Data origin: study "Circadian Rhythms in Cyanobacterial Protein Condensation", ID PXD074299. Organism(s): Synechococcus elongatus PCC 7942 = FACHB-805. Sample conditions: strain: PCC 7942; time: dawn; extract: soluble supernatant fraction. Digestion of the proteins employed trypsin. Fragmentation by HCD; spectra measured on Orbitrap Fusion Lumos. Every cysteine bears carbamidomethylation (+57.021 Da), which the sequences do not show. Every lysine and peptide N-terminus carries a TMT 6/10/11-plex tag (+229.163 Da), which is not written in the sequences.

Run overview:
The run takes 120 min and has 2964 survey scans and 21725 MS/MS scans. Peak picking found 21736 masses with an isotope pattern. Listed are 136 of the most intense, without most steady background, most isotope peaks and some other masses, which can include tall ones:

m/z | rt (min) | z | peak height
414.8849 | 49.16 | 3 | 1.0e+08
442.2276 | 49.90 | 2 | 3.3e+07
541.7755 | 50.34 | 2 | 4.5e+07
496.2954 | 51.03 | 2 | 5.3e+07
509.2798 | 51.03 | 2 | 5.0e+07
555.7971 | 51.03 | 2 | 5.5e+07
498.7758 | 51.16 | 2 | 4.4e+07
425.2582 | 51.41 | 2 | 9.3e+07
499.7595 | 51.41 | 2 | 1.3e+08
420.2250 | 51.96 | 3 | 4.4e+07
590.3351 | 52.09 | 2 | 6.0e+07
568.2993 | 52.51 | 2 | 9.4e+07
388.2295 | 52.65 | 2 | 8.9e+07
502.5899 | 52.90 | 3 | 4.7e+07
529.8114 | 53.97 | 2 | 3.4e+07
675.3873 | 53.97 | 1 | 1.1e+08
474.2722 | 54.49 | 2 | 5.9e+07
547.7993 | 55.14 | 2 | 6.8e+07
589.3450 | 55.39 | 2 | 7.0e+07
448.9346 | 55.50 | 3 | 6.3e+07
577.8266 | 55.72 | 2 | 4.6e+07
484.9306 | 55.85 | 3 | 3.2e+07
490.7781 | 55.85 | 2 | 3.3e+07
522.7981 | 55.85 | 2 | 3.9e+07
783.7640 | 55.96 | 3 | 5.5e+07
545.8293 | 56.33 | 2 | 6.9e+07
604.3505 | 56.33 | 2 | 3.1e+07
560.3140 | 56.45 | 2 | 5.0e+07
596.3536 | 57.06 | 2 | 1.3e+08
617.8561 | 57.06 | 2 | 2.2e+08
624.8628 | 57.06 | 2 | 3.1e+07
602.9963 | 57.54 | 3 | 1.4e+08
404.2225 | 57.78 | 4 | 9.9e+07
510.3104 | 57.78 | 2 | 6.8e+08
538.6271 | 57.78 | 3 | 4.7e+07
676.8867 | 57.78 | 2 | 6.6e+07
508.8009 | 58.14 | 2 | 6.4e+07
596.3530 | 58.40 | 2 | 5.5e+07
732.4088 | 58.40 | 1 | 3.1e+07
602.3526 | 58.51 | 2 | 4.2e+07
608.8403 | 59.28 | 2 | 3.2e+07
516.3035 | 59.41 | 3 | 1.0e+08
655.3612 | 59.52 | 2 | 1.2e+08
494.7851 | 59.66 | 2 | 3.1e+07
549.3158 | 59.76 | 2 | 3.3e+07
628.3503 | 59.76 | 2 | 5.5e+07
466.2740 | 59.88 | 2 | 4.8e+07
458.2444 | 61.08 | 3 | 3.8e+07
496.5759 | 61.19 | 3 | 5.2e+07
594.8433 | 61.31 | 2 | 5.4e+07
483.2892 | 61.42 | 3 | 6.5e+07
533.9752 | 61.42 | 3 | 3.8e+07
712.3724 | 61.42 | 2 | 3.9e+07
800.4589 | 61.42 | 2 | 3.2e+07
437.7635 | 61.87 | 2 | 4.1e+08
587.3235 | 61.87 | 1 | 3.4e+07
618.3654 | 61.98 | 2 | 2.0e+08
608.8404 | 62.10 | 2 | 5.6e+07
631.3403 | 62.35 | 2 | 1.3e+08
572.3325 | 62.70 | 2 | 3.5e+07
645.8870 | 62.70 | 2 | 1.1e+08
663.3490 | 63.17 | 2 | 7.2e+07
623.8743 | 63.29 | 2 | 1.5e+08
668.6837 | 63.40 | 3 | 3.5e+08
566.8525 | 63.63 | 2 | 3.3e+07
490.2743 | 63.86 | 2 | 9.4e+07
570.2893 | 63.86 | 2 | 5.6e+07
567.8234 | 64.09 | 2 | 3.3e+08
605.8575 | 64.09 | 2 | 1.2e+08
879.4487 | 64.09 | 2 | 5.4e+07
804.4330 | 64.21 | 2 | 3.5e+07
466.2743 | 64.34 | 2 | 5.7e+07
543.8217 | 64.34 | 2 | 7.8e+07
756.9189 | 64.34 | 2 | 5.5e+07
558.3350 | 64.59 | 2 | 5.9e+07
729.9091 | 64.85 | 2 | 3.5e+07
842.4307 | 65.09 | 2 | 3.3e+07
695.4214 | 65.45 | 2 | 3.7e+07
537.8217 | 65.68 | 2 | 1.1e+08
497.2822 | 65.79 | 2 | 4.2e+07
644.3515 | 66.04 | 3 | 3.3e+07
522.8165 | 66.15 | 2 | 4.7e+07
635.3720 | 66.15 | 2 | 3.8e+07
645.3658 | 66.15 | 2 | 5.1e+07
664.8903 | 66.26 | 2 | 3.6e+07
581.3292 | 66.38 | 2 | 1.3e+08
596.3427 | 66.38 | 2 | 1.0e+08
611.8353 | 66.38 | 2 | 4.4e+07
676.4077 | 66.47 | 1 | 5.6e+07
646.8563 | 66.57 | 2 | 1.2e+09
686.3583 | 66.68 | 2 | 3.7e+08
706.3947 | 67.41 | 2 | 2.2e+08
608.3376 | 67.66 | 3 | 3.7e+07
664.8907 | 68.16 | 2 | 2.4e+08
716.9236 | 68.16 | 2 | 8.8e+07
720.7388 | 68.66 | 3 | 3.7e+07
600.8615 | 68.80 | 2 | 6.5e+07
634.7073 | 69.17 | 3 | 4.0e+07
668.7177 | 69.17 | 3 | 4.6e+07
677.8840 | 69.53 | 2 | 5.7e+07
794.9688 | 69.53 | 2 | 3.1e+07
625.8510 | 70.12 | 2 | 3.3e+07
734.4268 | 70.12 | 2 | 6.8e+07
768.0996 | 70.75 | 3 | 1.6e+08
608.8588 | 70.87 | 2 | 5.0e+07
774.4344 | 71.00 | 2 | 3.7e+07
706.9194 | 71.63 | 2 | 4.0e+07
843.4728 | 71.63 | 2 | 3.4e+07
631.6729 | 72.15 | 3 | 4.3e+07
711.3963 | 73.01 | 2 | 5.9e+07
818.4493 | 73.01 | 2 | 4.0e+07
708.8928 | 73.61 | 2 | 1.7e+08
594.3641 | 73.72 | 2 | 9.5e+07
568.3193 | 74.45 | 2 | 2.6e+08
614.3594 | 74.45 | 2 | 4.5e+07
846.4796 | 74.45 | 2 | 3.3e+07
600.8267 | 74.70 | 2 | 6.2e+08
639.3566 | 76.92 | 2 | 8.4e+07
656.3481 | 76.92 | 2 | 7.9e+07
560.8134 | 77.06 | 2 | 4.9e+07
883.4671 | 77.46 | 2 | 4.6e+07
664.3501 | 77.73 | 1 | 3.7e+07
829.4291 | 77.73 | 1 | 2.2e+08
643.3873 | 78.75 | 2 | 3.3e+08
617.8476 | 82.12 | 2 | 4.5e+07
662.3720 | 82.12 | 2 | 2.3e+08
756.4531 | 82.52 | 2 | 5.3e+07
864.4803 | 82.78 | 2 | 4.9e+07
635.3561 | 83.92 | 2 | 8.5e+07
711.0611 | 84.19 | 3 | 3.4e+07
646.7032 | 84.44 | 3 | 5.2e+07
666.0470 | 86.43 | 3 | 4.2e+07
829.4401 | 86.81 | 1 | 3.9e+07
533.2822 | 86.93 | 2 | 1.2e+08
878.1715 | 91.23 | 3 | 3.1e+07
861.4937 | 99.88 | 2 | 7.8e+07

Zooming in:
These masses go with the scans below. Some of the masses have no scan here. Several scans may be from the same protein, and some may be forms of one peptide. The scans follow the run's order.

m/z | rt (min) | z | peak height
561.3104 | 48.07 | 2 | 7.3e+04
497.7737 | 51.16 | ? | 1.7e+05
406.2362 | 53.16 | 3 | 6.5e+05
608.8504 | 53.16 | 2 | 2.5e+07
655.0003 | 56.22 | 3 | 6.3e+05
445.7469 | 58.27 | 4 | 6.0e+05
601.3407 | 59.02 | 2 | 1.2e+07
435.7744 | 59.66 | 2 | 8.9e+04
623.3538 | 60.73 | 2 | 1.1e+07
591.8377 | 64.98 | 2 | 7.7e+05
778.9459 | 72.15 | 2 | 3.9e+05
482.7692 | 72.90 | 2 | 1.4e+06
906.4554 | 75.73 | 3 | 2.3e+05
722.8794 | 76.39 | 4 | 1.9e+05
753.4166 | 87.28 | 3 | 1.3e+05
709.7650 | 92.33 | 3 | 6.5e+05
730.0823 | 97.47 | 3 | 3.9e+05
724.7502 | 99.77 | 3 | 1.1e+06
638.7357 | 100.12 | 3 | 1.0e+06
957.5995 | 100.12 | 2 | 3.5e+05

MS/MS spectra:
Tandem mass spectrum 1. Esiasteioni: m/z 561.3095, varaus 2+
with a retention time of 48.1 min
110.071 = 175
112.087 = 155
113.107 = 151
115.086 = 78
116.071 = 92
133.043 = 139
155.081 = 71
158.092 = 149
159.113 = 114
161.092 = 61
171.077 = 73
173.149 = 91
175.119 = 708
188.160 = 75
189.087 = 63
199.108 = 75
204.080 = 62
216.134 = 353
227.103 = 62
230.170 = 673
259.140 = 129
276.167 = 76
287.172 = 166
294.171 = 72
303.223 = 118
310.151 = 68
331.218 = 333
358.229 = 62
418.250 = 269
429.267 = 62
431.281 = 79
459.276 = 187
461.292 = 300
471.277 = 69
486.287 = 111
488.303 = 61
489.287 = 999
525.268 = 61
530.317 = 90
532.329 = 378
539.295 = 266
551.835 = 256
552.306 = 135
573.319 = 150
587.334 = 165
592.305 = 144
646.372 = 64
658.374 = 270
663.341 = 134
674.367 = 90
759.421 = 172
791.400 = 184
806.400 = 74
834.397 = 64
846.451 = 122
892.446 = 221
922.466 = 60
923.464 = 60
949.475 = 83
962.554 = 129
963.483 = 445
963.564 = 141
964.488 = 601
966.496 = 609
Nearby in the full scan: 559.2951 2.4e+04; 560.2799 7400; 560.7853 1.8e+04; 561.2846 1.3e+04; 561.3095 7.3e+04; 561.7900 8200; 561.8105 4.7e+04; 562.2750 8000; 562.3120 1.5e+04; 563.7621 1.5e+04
Annotated peaks:
y1 +R: 175.119
y2 +T: 276.167
y6: 592.305
y7 +A: 663.341
y8 +Q: 791.400
b1 +T: 331.218
b2 +Q: 459.276
b3 +A: 530.317
b4 +G: 587.334
b5 +A: 658.374
b6 +T: 759.421
b7 +S: 846.451
y1-NH3: 158.092
y2-NH3: 259.140
a1: 303.223
a2: 431.281
prec-H2O(2+): 552.306
immonium R-NH3: 112.087
cleaved tag: 230.170
Candidate peptides:
- TQAGATSTR | firm

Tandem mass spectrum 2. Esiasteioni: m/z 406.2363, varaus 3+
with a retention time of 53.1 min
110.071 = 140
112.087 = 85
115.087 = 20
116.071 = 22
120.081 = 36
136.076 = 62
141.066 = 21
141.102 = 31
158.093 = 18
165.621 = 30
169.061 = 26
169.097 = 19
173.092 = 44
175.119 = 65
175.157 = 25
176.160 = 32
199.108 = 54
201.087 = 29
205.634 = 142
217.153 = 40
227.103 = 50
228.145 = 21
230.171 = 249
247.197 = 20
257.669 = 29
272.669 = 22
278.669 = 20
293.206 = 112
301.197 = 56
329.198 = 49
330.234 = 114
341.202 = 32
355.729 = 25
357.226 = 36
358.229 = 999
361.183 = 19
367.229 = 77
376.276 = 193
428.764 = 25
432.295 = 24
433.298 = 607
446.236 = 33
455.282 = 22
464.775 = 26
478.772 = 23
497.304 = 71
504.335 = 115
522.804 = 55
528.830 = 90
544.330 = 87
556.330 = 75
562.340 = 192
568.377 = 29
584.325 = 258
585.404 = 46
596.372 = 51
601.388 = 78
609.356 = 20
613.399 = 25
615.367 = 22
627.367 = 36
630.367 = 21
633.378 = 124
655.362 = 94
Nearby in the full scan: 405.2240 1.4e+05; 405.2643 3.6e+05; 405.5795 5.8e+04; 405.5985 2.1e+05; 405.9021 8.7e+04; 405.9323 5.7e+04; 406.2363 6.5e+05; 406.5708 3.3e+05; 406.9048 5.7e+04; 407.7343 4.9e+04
Annotated peaks:
y1 +K: 376.276
y2 +G: 433.298
y2(2+): 217.153
y3 +E: 562.340
y4 +A: 633.378
b1 +Q: 358.229
b2 +P: 455.282
b3 +E: 584.325
b4 +A: 655.362
y3-H2O: 544.330
y3-H2O(2+): 272.669
y4-H2O: 615.367
a1: 330.234
a3: 556.330
a4: 627.367
int. EA-CO: 173.092
int. PE-CO: 199.108
int. EA: 201.087
int. PE: 227.103
cleaved tag: 230.171
Candidate peptides:
- QPEAEGK | firm

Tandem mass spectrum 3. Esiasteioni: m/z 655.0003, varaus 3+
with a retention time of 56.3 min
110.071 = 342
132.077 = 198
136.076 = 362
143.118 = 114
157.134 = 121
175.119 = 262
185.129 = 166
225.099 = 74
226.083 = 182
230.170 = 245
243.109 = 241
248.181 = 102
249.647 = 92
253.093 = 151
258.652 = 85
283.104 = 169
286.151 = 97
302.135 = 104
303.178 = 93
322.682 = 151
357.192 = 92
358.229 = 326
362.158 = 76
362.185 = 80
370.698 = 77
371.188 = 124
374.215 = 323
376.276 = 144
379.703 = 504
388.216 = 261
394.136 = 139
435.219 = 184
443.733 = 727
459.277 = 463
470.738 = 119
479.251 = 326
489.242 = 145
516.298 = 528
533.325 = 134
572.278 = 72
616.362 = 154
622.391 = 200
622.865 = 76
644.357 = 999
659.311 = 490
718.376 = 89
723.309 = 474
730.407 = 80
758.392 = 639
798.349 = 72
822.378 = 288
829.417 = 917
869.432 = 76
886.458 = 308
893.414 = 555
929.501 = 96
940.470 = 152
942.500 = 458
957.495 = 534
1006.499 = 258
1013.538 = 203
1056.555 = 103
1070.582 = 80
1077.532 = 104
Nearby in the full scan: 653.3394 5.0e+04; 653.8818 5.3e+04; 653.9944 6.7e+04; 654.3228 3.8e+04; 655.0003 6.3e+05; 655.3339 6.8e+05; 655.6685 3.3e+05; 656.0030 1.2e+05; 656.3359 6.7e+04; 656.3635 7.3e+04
Annotated peaks:
y1 +R: 175.119
y2 +Q: 303.178
y3 +A: 374.215
y4 +D: 489.242
y6 +SM(ox): 723.309
y6(2+): 362.158
y7 +V: 822.378
y8 +A: 893.414
y9 +I: 1006.499
y10 +A: 1077.532
b1 +Q: 358.229
b2 +T: 459.277
b3 +G: 516.298
b4 +Q: 644.357
b5 +N: 758.392
b6 +Q: 886.458
b7 +A: 957.495
b8 +I: 1070.582
y2-NH3: 286.151
y3-NH3: 357.192
y5-CH4SO: 572.278
y6-CH4SO: 659.311
y8-CH4SO: 829.417
y9-CH4SO: 942.500
y10-CH4SO: 1013.538
b6-NH3: 869.432
b7-NH3: 940.470
a4: 616.362
a5: 730.407
a7: 929.501
int. AI-CO: 157.134
int. AI: 185.129
int. QN: 243.109
cleaved tag: 230.170
Candidate peptides:
- QTGQNQAIAVSM(ox)DAQR | firm

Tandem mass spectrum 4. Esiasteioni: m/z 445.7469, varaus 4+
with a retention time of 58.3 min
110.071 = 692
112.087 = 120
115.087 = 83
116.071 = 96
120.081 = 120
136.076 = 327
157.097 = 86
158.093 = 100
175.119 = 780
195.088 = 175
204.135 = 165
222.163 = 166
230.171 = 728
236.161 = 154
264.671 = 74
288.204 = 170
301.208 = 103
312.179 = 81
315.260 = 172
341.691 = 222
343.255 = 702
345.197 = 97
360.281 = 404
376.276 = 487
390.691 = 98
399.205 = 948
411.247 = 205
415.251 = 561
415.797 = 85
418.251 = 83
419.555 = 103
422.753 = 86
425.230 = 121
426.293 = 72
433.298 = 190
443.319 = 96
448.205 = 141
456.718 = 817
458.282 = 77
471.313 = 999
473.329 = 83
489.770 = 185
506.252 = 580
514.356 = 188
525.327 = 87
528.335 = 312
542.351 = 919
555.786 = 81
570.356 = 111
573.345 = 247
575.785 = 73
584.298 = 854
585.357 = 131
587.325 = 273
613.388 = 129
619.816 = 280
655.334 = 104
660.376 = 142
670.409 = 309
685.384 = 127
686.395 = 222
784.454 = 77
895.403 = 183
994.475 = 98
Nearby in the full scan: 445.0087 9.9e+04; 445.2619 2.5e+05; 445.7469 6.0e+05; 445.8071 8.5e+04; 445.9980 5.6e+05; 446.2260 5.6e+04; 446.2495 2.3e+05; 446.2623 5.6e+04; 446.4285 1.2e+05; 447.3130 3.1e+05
Annotated peaks:
y1 +R: 175.119
y2 +H: 312.179
y3 +V: 411.247
y5(2+) +RD: 341.691
y6(2+) +D: 399.205
y7(2+) +N(deam): 456.718
y8(2+) +V: 506.252
y9(2+) +V: 555.786
y10(2+) +G: 584.298
y11(2+) +A: 619.816
y12(2+) +A: 655.334
b1 +L: 343.255
b2 +Q: 471.313
b3 +A: 542.351
b4 +A: 613.388
b5 +G: 670.409
y1-NH3: 158.093
y6-NH3(2+): 390.691
y7-NH3: 895.403
y7-NH3(2+): 448.205
y8-NH3: 994.475
y10-NH3(2+): 575.785
b3-NH3: 525.327
a1: 315.260
a2: 443.319
a3: 514.356
int. GV: 157.097
immonium H: 110.071
immonium R-NH3: 112.087
cleaved tag: 230.171
Candidate peptides:
- LQAAGVVN(deam)DRDVHR | firm

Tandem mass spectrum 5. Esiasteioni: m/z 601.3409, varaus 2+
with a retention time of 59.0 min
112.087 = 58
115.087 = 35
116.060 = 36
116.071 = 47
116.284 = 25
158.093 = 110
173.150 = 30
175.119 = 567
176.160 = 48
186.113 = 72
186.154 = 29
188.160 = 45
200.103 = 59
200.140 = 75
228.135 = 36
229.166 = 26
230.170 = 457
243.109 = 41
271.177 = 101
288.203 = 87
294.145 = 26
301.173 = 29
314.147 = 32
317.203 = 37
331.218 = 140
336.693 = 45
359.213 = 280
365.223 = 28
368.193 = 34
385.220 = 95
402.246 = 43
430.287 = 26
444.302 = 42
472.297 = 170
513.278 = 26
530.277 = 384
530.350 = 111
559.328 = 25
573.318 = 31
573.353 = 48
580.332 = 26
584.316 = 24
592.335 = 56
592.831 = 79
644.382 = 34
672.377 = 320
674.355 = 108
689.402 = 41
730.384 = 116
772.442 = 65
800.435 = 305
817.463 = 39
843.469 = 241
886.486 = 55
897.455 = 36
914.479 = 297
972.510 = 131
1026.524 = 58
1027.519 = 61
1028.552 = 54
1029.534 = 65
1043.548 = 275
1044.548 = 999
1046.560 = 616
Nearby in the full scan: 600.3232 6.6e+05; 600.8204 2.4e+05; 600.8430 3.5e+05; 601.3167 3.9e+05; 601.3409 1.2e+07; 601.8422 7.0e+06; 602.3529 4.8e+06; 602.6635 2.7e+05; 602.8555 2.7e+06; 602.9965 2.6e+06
Annotated peaks:
y1 +R: 175.119
y2 +I: 288.203
y3 +N: 402.246
y5(2+) +AQ: 301.173
y6 +E: 730.384
y7 +L: 843.469
b1 +E: 359.213
b2 +L: 472.297
b4 +EA: 672.377
b5 +Q: 800.435
b6 +N: 914.479
y1-NH3: 158.093
y2-NH3: 271.177
y3-NH3: 385.220
y4-NH3: 513.278
y5-NH3: 584.316
b6-NH3: 897.455
a1: 331.218
a2: 444.302
a4: 644.382
a5: 772.442
a6: 886.486
prec-H2O(2+): 592.335
prec-NH3(2+): 592.831
int. AQ: 200.103
int. NI-CO: 200.140
int. NI: 228.135
int. QN: 243.109
int. AQN: 314.147
immonium R-NH3: 112.087
cleaved tag: 230.170
Candidate peptides:
- ELEAQNIR | firm

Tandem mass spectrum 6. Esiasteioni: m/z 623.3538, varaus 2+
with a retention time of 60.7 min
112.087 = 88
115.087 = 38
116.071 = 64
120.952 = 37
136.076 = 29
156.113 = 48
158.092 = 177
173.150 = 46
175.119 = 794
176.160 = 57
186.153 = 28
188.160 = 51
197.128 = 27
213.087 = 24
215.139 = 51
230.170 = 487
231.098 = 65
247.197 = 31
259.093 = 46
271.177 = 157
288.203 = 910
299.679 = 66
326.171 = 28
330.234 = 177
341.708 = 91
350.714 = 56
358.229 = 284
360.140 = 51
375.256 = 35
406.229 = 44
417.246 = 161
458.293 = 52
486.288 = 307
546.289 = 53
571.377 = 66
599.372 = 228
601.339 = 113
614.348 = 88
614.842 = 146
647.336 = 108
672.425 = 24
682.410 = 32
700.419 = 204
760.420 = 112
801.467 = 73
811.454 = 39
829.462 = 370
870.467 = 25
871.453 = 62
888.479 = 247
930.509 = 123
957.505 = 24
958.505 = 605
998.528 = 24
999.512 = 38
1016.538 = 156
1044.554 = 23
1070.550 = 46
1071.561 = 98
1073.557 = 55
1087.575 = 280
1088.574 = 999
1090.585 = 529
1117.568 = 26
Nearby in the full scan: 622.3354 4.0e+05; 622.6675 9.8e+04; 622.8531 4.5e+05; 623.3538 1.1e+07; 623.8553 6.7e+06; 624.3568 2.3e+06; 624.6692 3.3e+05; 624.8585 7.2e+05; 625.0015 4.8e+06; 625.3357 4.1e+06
Annotated peaks:
y1 +R: 175.119
y2 +I: 288.203
y3 +E: 417.246
y4 +E: 546.289
y5 +T: 647.336
y6 +L: 760.420
y7 +Q: 888.479
b1 +Q: 358.229
b2 +Q: 486.288
b3 +L: 599.372
b4 +T: 700.419
b5 +E: 829.462
b6 +E: 958.505
y1-NH3: 158.092
y2-NH3: 271.177
y7-H2O: 870.467
y7-NH3: 871.453
b4-H2O: 682.410
b5-H2O: 811.454
a1: 330.234
a2: 458.293
a3: 571.377
a4: 672.425
a5: 801.467
a6: 930.509
prec-H2O(2+): 614.348
prec-NH3(2+): 614.842
int. LT-H2O: 197.128
int. TE-H2O: 213.087
int. LT: 215.139
int. TE: 231.098
int. EE: 259.093
int. TEE: 360.140
immonium R-NH3: 112.087
cleaved tag: 230.170
Candidate peptides:
- QQLTEEIR | firm

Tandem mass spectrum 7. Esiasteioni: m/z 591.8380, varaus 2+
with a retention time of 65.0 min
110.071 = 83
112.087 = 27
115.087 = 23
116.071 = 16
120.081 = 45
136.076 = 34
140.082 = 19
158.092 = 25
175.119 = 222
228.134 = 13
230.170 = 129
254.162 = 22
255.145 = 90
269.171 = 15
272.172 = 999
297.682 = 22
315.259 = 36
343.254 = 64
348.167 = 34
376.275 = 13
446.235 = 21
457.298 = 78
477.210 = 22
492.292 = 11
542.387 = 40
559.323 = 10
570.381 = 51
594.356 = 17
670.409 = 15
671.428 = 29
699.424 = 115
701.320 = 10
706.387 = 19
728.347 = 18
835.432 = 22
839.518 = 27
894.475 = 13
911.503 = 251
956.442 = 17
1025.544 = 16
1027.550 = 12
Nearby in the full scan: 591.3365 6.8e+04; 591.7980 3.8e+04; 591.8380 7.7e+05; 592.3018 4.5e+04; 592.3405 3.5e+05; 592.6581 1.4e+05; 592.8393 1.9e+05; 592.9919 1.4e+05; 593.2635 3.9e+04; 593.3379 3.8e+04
Annotated peaks:
y1 +R: 175.119
y2 +P: 272.172
b1 +L: 343.254
b2 +N: 457.298
b3 +L: 570.381
b4 +E: 699.424
b6 +PD: 911.503
y1-NH3: 158.092
y2-H2O: 254.162
y2-NH3: 255.145
b6-NH3: 894.475
a1: 315.259
a3: 542.387
a4: 671.428
int. NL: 228.134
immonium R-NH3: 112.087
cleaved tag: 230.170
Candidate peptides:
- LNLEPDPR | firm

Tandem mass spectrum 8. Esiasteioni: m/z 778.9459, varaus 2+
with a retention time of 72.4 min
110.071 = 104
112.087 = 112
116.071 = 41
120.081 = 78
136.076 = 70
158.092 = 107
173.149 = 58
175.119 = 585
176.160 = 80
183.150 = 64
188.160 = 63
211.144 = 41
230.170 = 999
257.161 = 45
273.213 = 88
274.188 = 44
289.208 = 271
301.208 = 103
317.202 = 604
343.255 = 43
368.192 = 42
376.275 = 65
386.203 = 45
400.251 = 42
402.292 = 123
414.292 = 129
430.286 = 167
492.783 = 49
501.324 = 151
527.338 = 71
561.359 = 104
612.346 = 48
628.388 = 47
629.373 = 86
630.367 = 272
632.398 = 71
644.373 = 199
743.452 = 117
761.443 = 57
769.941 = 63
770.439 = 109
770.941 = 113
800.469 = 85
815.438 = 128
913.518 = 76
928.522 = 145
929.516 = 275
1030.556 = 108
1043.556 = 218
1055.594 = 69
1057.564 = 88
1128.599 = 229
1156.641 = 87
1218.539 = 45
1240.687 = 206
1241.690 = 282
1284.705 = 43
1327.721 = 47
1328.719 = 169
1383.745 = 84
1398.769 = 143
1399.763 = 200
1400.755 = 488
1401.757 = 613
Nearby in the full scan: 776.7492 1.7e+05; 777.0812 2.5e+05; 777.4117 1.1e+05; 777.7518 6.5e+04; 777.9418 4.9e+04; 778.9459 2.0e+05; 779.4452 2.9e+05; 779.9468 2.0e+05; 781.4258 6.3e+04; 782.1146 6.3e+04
Annotated peaks:
y1 +R: 175.119
y6: 644.373
y9 +AVD: 929.516
y10 +T: 1030.556
y12 +PI: 1240.687
b1 +S: 317.202
b3 +PI: 527.338
b4 +T: 628.388
b7 +AVD: 913.518
b9 +AA: 1055.594
y1-NH3: 158.092
y3-NH3: 386.203
a1: 289.208
prec-H2O(2+): 769.941
prec-NH3(2+): 770.439
immonium R-NH3: 112.087
cleaved tag: 230.170
prec-NH3(2+) 13C: 770.941
y12 13C: 1241.690
Candidate peptides:
- SPITAVDAAVVER | firm

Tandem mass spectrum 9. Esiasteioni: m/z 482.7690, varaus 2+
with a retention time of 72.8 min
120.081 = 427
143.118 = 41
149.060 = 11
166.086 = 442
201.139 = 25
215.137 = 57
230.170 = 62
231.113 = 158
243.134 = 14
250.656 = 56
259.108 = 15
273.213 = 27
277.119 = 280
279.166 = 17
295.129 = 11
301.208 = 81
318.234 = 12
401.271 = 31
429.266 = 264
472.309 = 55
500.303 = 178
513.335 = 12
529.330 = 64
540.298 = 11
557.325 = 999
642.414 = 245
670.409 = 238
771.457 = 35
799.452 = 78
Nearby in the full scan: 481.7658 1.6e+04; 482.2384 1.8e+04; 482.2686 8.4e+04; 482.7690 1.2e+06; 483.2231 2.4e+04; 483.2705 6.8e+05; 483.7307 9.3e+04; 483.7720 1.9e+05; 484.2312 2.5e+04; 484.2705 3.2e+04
Annotated peaks:
y1 +F: 166.086
y2 +E: 295.129
b1 +A: 301.208
b2 +Q: 429.266
b3 +A: 500.303
b4 +G: 557.325
b5 +I: 670.409
b6 +E: 799.452
y2-H2O: 277.119
b4-NH3: 540.298
a1: 273.213
a2: 401.271
a3: 472.309
a4: 529.330
a5: 642.414
a6: 771.457
int. IE-CO: 215.137
int. IE: 243.134
immonium F: 120.081
cleaved tag: 230.170
Candidate peptides:
- AQAGIEF | firm

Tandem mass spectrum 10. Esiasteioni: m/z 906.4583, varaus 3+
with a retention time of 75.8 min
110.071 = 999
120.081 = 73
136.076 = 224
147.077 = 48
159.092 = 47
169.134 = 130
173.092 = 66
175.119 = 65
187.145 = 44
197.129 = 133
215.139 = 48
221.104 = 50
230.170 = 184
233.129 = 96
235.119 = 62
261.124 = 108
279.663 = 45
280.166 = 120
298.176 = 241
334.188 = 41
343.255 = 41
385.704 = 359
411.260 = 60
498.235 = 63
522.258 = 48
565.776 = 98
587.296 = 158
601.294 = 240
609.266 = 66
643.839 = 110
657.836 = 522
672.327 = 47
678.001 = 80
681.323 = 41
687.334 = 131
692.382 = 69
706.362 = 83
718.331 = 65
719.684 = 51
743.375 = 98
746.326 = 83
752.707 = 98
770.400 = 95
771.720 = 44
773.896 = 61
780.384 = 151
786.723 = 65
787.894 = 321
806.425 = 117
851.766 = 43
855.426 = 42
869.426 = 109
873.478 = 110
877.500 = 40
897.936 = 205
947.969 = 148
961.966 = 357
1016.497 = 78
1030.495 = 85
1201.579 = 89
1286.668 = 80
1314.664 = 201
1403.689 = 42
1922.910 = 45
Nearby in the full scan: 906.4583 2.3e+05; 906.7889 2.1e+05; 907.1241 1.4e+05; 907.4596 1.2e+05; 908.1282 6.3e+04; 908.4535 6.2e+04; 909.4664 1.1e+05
Annotated peaks:
y2 +AG: 147.077
y13: 1403.689
b3(2+) +GDR: 279.663
b5 +PD: 770.400
b5(2+): 385.704
b7(2+) +WS: 522.258
b8(2+) +S: 565.776
b9 +A: 1201.579
b9(2+): 601.294
b10 +L: 1314.664
b10(2+): 657.836
b11(2+) +P: 706.362
b12(2+) +Y: 787.894
b13(2+) +Y: 869.426
b14(2+) +G: 897.936
b15 +Q: 1922.910
b15(2+): 961.966
b16(2+) +H: 1030.495
a10: 1286.668
int. PV-CO: 169.134
int. TA: 173.092
int. TI-CO: 187.145
int. PV: 197.129
int. TI: 215.139
int. PY-CO: 233.129
int. HP: 235.119
int. PY: 261.124
int. PVT-H2O: 280.166
int. PVT: 298.176
int. HPV: 334.188
int. PVTI: 411.260
int. PYYGQ: 609.266
int. PYYGQH: 746.326
immonium H: 110.071
immonium Y: 136.076
immonium W: 159.092
cleaved tag: 230.170
Candidate peptides:
- GDRPDWSSALPYYGQHPVTITAG | firm

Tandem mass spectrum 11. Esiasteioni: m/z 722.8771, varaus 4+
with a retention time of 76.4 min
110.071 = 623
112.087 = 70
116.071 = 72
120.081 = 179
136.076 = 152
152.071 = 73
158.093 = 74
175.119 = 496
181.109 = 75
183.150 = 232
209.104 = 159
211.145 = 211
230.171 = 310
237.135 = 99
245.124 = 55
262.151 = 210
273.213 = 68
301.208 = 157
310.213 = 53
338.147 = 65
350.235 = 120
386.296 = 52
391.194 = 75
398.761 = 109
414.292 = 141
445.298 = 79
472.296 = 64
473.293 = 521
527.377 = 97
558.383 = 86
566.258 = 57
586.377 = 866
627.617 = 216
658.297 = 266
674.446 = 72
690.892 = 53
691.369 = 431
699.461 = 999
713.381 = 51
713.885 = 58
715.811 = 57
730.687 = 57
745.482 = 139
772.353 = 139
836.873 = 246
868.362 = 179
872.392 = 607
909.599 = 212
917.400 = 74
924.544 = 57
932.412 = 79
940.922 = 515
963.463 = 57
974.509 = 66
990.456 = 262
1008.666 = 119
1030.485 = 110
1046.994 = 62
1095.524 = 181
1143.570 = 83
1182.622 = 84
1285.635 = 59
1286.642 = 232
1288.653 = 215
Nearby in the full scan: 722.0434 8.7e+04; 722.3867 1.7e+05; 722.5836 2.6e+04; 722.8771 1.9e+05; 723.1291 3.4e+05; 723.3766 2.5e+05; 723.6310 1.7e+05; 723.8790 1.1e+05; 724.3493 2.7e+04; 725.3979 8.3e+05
Annotated peaks:
y1 +R: 175.119
y7: 868.362
y10(2+) +YQR: 658.297
y11(2+) +D: 715.811
y12(2+) +I: 772.353
y13(2+) +E: 836.873
y14(2+) +A: 872.392
y15(2+) +H: 940.922
y15(3+): 627.617
y16(2+) +V: 990.456
y17(2+) +I: 1046.994
y18(2+) +P: 1095.524
y18(3+): 730.687
b3 +GSV: 473.293
b4 +I: 586.377
b5 +L: 699.461
b7 +PI: 909.599
b8 +V: 1008.666
y1-NH3: 158.093
y15-NH3(2+): 932.412
a3: 445.298
a4: 558.383
int. HA-CO: 181.109
int. LP-CO: 183.150
int. HA: 209.104
int. LP: 211.145
int. VH: 237.135
int. PIV: 310.213
int. HAE: 338.147
immonium H: 110.071
immonium R-NH3: 112.087
immonium Y: 136.076
cleaved tag: 230.171
Candidate peptides:
- GSVILPIVHAEIDYQRPTYCGDR | firm

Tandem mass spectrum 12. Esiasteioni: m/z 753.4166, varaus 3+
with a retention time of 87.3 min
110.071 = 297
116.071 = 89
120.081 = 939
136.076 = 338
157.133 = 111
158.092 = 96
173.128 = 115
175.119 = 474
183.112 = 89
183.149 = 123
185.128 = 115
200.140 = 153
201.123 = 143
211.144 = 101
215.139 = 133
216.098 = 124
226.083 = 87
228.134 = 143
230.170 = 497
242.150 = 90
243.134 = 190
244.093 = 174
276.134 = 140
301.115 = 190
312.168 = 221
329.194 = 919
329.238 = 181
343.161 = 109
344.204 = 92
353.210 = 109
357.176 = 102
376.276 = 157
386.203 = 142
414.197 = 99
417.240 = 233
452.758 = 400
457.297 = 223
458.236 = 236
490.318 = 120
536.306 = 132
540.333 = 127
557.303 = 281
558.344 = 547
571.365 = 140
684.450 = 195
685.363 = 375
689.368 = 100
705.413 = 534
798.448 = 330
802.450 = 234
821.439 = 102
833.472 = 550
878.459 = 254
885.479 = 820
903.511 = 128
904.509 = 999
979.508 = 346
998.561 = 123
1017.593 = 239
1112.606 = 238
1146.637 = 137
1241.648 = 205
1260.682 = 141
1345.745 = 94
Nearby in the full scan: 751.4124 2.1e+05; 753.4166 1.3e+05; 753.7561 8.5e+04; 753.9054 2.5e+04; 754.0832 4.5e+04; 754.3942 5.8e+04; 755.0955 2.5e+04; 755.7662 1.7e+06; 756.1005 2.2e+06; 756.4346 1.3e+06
Annotated peaks:
y1 +R: 175.119
y3 +PG: 329.194
y4 +E: 458.236
y5 +V: 557.303
y6 +Q: 685.363
y7 +L: 798.448
y8 +S: 885.479
y9 +I: 998.561
y10 +N: 1112.606
y11 +E: 1241.648
b1 +V: 329.238
b2 +Q: 457.297
b3 +T: 558.344
b4 +F: 705.413
b5 +Q: 833.472
b6 +A: 904.509
b7 +L: 1017.593
b8 +E: 1146.637
b9 +N: 1260.682
y1-NH3: 158.092
y3-NH3: 312.168
b3-H2O: 540.333
int. AL-CO: 157.133
int. IS-CO: 173.128
int. IS-H2O: 183.112
int. AL: 185.128
int. NI-CO: 200.140
int. IS: 201.123
int. LE-CO: 215.139
int. EN-CO: 216.098
int. EN-H2O: 226.083
int. NI: 228.134
int. LQ: 242.150
int. LE: 243.134
int. EN: 244.093
int. FQ: 276.134
int. LEN: 357.176
immonium F: 120.081
cleaved tag: 230.170
Candidate peptides:
- VQTFQALENISLQVEPGR | firm

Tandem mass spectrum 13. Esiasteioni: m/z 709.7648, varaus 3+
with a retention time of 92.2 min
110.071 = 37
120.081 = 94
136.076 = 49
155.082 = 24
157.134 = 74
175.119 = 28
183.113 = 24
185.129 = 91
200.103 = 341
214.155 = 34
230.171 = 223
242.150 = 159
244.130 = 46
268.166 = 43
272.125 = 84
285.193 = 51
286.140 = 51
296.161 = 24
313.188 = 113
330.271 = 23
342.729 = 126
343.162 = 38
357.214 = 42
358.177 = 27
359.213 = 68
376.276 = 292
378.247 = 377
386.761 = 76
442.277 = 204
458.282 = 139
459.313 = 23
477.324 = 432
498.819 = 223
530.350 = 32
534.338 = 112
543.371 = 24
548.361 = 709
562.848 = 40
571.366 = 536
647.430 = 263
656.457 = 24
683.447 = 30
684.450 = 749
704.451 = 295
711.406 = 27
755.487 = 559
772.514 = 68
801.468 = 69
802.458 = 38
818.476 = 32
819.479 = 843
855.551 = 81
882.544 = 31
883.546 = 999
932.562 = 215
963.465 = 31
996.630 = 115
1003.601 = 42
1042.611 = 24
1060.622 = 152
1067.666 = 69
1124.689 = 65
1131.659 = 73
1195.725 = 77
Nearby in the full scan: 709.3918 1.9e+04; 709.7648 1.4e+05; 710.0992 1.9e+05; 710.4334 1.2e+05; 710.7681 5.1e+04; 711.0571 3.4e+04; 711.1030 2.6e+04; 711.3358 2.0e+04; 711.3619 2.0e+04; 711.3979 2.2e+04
Annotated peaks:
y1 +K: 376.276
y2 +T: 477.324
y3 +A: 548.361
y4 +V: 647.430
y5 +G: 704.451
y6 +N(deam): 819.479
y7 +I: 932.562
y8 +A: 1003.601
y9 +G: 1060.622
y10 +A: 1131.659
b1 +E: 359.213
b2 +V: 458.282
b3 +L: 571.366
b4 +I: 684.450
b5 +A: 755.487
b6 +Q: 883.546
b7 +I: 996.630
b8 +A: 1067.666
b9 +G: 1124.689
b10 +A: 1195.725
y2-H2O: 459.313
y3-H2O: 530.350
y6-H2O: 801.468
y6-NH3: 802.458
y9-H2O: 1042.611
a3: 543.371
a4: 656.457
a6: 855.551
int. IA-CO: 157.134
int. IA: 185.129
int. AQ: 200.103
int. QI-CO: 214.155
int. QI: 242.150
int. N(deam)GV: 272.125
int. IN(deam)G: 286.140
int. IAQ: 313.188
int. N(deam)GVA: 343.162
cleaved tag: 230.171
Candidate peptides:
- EVLIAQIAGAIN(deam)GVATK | firm

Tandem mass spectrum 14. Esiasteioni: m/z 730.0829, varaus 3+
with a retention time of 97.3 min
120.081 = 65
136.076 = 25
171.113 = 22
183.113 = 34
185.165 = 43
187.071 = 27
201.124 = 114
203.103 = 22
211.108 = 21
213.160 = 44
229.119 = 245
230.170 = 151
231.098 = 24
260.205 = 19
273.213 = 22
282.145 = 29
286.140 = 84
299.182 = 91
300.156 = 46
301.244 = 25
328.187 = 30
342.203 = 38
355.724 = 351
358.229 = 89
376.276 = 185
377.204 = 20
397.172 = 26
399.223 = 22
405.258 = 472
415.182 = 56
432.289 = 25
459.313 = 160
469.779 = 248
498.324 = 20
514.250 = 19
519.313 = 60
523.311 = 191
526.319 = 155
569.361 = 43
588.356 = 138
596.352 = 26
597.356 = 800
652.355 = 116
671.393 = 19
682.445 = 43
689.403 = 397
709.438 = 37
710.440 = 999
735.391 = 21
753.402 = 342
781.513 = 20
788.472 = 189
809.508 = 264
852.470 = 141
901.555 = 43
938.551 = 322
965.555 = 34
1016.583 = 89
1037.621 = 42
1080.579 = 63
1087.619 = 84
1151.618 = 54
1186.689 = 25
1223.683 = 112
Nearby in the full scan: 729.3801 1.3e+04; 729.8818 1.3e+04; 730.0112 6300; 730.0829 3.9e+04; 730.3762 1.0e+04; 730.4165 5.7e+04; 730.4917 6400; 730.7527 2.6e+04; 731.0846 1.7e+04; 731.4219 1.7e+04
Annotated peaks:
y1 +K: 376.276
y2 +M(ox): 523.311
y3 +E: 652.355
y4 +T: 753.402
y4(2+): 377.204
y5 +V: 852.470
y6 +L: 965.555
y7 +D: 1080.579
y8 +A: 1151.618
b2 +GA: 358.229
b4 +PA: 526.319
b5 +A: 597.356
b6 +L: 710.440
b7 +V: 809.508
b8 +E: 938.551
b9 +V: 1037.621
b11 +AD: 1223.683
y2-CH4SO: 459.313
y3-CH4SO: 588.356
y4-CH4SO: 689.403
y4-H2O: 735.391
y5-CH4SO: 788.472
y6-CH4SO: 901.555
y7-CH4SO: 1016.583
y8-CH4SO: 1087.619
y9-CH4SO: 1186.689
a4: 498.324
a5: 569.361
a6: 682.445
a7: 781.513
int. VA: 171.113
int. VT-H2O: 183.113
int. LV-CO: 185.165
int. AD: 187.071
int. VT: 201.124
int. TE-CO: 203.103
int. VE-H2O: 211.108
int. LV: 213.160
int. VE: 229.119
int. TE: 231.098
int. EVA-H2O: 282.145
int. VAD: 286.140
int. EVA: 300.156
int. VEV: 328.187
int. LVE: 342.203
int. VEVA: 399.223
int. EVAD: 415.182
cleaved tag: 230.170
Candidate peptides:
- GAPAALVEVADLVTEM(ox)K | firm

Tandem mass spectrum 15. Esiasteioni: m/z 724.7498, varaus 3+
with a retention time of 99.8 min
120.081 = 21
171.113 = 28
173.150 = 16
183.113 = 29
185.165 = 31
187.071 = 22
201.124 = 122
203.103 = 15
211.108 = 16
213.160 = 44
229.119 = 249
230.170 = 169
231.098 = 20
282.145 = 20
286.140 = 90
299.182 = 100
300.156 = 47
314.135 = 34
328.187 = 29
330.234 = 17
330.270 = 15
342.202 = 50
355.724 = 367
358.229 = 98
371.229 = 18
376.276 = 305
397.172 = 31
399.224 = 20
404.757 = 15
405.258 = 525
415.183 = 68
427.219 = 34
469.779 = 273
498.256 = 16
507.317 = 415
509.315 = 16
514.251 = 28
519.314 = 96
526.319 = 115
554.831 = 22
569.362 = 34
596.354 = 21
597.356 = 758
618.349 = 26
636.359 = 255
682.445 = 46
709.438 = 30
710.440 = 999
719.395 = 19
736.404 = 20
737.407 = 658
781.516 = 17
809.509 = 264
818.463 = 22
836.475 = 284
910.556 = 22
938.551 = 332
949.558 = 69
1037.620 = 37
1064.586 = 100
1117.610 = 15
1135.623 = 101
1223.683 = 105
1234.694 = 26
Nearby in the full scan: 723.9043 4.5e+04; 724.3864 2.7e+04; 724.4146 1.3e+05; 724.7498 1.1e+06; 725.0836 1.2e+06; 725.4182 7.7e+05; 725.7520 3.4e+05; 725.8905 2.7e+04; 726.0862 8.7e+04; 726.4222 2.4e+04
Against scan 14, this peptide measures about 16.00 Da lighter. Recurring here: that scan's b4, b5, b6, b7, b8, b9, b11 and y1. Shifted by that mass: scan 14's y2 to 507.317, y3 to 636.359, y4 to 737.407, y5 to 836.475, y6 to 949.558.
Annotated peaks:
y1 +K: 376.276
y2 +M: 507.317
y3 +E: 636.359
y4 +T: 737.407
y5 +V: 836.475
y6 +L: 949.558
y7 +D: 1064.586
y8 +A: 1135.623
y9 +V: 1234.694
b2 +GA: 358.229
b4 +PA: 526.319
b5 +A: 597.356
b6 +L: 710.440
b7 +V: 809.509
b8 +E: 938.551
b9 +V: 1037.620
b11 +AD: 1223.683
y3-H2O: 618.349
y4-H2O: 719.395
y5-H2O: 818.463
y8-H2O: 1117.610
a2: 330.234
a5: 569.362
a6: 682.445
a7: 781.516
a8: 910.556
int. VA: 171.113
int. VT-H2O: 183.113
int. LV-CO: 185.165
int. AD: 187.071
int. VT: 201.124
int. TE-CO: 203.103
int. VE-H2O: 211.108
int. LV: 213.160
int. VE: 229.119
int. TE: 231.098
int. EVA-H2O: 282.145
int. VAD: 286.140
int. EVA: 300.156
int. VEV: 328.187
int. LVE: 342.202
int. VEVA: 399.224
int. EVAD: 415.183
cleaved tag: 230.170
Candidate peptides:
- GAPAALVEVADLVTEMK | firm

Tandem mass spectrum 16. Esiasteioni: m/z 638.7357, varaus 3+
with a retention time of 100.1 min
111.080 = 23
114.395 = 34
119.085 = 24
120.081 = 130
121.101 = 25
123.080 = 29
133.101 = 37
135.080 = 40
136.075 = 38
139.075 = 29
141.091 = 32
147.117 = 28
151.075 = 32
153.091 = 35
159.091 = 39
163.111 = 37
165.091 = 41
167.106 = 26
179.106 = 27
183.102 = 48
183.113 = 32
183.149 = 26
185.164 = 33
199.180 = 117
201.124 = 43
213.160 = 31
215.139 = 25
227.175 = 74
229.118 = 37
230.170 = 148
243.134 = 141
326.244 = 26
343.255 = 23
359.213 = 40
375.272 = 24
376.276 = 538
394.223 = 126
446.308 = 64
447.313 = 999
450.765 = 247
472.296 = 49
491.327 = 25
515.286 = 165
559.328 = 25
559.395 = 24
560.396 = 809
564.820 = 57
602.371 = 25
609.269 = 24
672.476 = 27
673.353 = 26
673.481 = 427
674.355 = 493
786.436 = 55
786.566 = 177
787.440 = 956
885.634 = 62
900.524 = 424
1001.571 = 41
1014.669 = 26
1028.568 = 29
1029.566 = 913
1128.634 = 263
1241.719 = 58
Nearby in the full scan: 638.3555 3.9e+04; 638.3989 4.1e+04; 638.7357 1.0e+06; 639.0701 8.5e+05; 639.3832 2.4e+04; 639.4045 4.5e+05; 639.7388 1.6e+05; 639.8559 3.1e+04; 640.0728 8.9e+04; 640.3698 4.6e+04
Annotated peaks:
y1 +K: 376.276
y2 +A: 447.313
y3 +L: 560.396
y4 +L: 673.481
y5 +L: 786.566
y6 +V: 885.634
y7 +E: 1014.669
b1 +E: 359.213
b2 +L: 472.296
b3 +S: 559.328
b4 +D: 674.355
b5 +L: 787.440
b6 +L: 900.524
b7 +E: 1029.566
b8 +V: 1128.634
b9 +L: 1241.719
a7: 1001.571
int. LS-H2O: 183.113
int. VL-CO: 185.164
int. LL-CO: 199.180
int. LS: 201.124
int. VL: 213.160
int. LE-CO: 215.139
int. LL: 227.175
int. DL: 229.118
int. LE: 243.134
int. VLL: 326.244
cleaved tag: 230.170
Candidate peptides:
- ELSDLLEVLLLAK | firm

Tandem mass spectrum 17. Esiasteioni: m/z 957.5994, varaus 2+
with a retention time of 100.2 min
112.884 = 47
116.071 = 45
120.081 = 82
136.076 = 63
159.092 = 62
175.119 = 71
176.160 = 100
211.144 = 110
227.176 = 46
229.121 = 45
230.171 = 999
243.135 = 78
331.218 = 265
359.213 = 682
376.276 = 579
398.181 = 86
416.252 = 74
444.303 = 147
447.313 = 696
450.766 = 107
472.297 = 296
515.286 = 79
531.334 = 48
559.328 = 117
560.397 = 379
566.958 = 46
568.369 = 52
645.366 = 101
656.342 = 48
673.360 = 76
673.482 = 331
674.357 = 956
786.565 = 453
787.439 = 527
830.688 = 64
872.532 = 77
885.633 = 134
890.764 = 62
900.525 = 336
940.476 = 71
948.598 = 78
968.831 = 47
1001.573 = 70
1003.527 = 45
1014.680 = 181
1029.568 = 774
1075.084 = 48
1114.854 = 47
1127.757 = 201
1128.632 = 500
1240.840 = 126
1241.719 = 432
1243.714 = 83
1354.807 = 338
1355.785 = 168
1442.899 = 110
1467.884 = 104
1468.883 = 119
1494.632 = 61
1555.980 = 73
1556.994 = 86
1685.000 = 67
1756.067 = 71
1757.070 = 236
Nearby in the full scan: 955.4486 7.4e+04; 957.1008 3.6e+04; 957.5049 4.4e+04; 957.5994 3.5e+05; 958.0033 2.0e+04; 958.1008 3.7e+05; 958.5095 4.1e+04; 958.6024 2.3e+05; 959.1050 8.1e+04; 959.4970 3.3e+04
Same neutral mass as scan 16, at another charge and at about the same time. Recurring here: scan 16's b9, y1, y2, y3, y4, y5, y6 and y7.
Annotated peaks:
y1 +K: 376.276
y2 +A: 447.313
y3 +L: 560.397
y4 +L: 673.482
y5 +L: 786.565
y6 +V: 885.633
y7 +E: 1014.680
y8 +L: 1127.757
y9 +L: 1240.840
y11 +SD: 1442.899
y12 +L: 1555.980
b1 +E: 359.213
b2 +L: 472.297
b3 +S: 559.328
b4 +D: 674.357
b5 +L: 787.439
b6 +L: 900.525
b7 +E: 1029.568
b8 +V: 1128.632
b9 +L: 1241.719
b10 +L: 1354.807
b11 +L: 1467.884
b4-H2O: 656.342
a1: 331.218
a2: 444.303
a3: 531.334
a6: 872.532
a7: 1001.573
prec-H2O(2+): 948.598
int. LL: 227.176
int. DL: 229.121
int. LE: 243.135
cleaved tag: 230.171
b11 13C: 1468.883
y12 13C: 1556.994
Candidate peptides:
- ELSDLLEVLLLAK | firm

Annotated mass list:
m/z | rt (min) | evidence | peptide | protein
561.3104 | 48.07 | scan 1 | TQAGATSTR | Outer envelope membrane protein (Q31PR1)
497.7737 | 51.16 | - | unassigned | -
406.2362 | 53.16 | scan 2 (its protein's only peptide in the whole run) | QPEAEGK | atpE (rests on one peptide)
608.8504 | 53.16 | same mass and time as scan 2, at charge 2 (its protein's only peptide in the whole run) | QPEAEGK | atpE (rests on one peptide)
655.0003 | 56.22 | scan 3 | QTGQNQAIAVSM(ox)DAQR | Gcp-like domain-containing protein (Q31N80)
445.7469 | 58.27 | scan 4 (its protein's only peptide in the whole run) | LQAAGVVN(deam)DRDVHR | Uncharacterized protein (Q31NQ8) (rests on one peptide)
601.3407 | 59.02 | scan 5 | ELEAQNIR | ppc
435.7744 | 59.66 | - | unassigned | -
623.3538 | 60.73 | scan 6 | QQLTEEIR | ppc
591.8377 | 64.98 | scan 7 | LNLEPDPR | Outer envelope membrane protein (Q31PR1)
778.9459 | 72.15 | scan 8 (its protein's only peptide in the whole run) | SPITAVDAAVVER | Secretion protein HlyD (Q31M19) (rests on one peptide)
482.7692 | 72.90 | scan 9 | AQAGIEF | Cob(I)yrinic acid a,c-diamide adenosyltransferase (Q31PN2)
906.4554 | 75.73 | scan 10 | GDRPDWSSALPYYGQHPVTITAG | Gcp-like domain-containing protein (Q31N80)
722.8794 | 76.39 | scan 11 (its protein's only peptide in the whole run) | GSVILPIVHAEIDYQRPTYCGDR | Synpcc7942_1744 (rests on one peptide)
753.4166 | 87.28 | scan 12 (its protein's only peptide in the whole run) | VQTFQALENISLQVEPGR | ATPase (Q31NU5) (rests on one peptide)
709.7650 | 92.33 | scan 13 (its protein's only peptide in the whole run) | EVLIAQIAGAIN(deam)GVATK | rplJ (rests on one peptide)
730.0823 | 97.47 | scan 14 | GAPAALVEVADLVTEM(ox)K | Cob(I)yrinic acid a,c-diamide adenosyltransferase (Q31PN2)
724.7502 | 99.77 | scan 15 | GAPAALVEVADLVTEMK | Cob(I)yrinic acid a,c-diamide adenosyltransferase (Q31PN2)
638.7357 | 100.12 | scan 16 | ELSDLLEVLLLAK | ppc
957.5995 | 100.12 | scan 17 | ELSDLLEVLLLAK | ppc

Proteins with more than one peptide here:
- Scans 1 and 7: 2 peptides of Outer envelope membrane protein (Synpcc7942_0928, Q31PR1). These scans cover residues 146-154 and 337-344 of its 721 residues.
- Scans 3 and 10: 2 peptides of Gcp-like domain-containing protein (Synpcc7942_1459, Q31N80). These scans cover residues 104-119 and 184-206 of its 206 residues.
- Scans 5, 6, 16 and 17: 3 peptides of Phosphoenolpyruvate carboxylase (ppc, P06516). These scans cover residues 282-297 and 622-634 of its 1053 residues.
- Scans 9, 14 and 15: 2 peptides of Cob(I)yrinic acid a,c-diamide adenosyltransferase (Synpcc7942_0957, Q31PN2). These scans cover residues 180-196 and 209-215 of its 215 residues.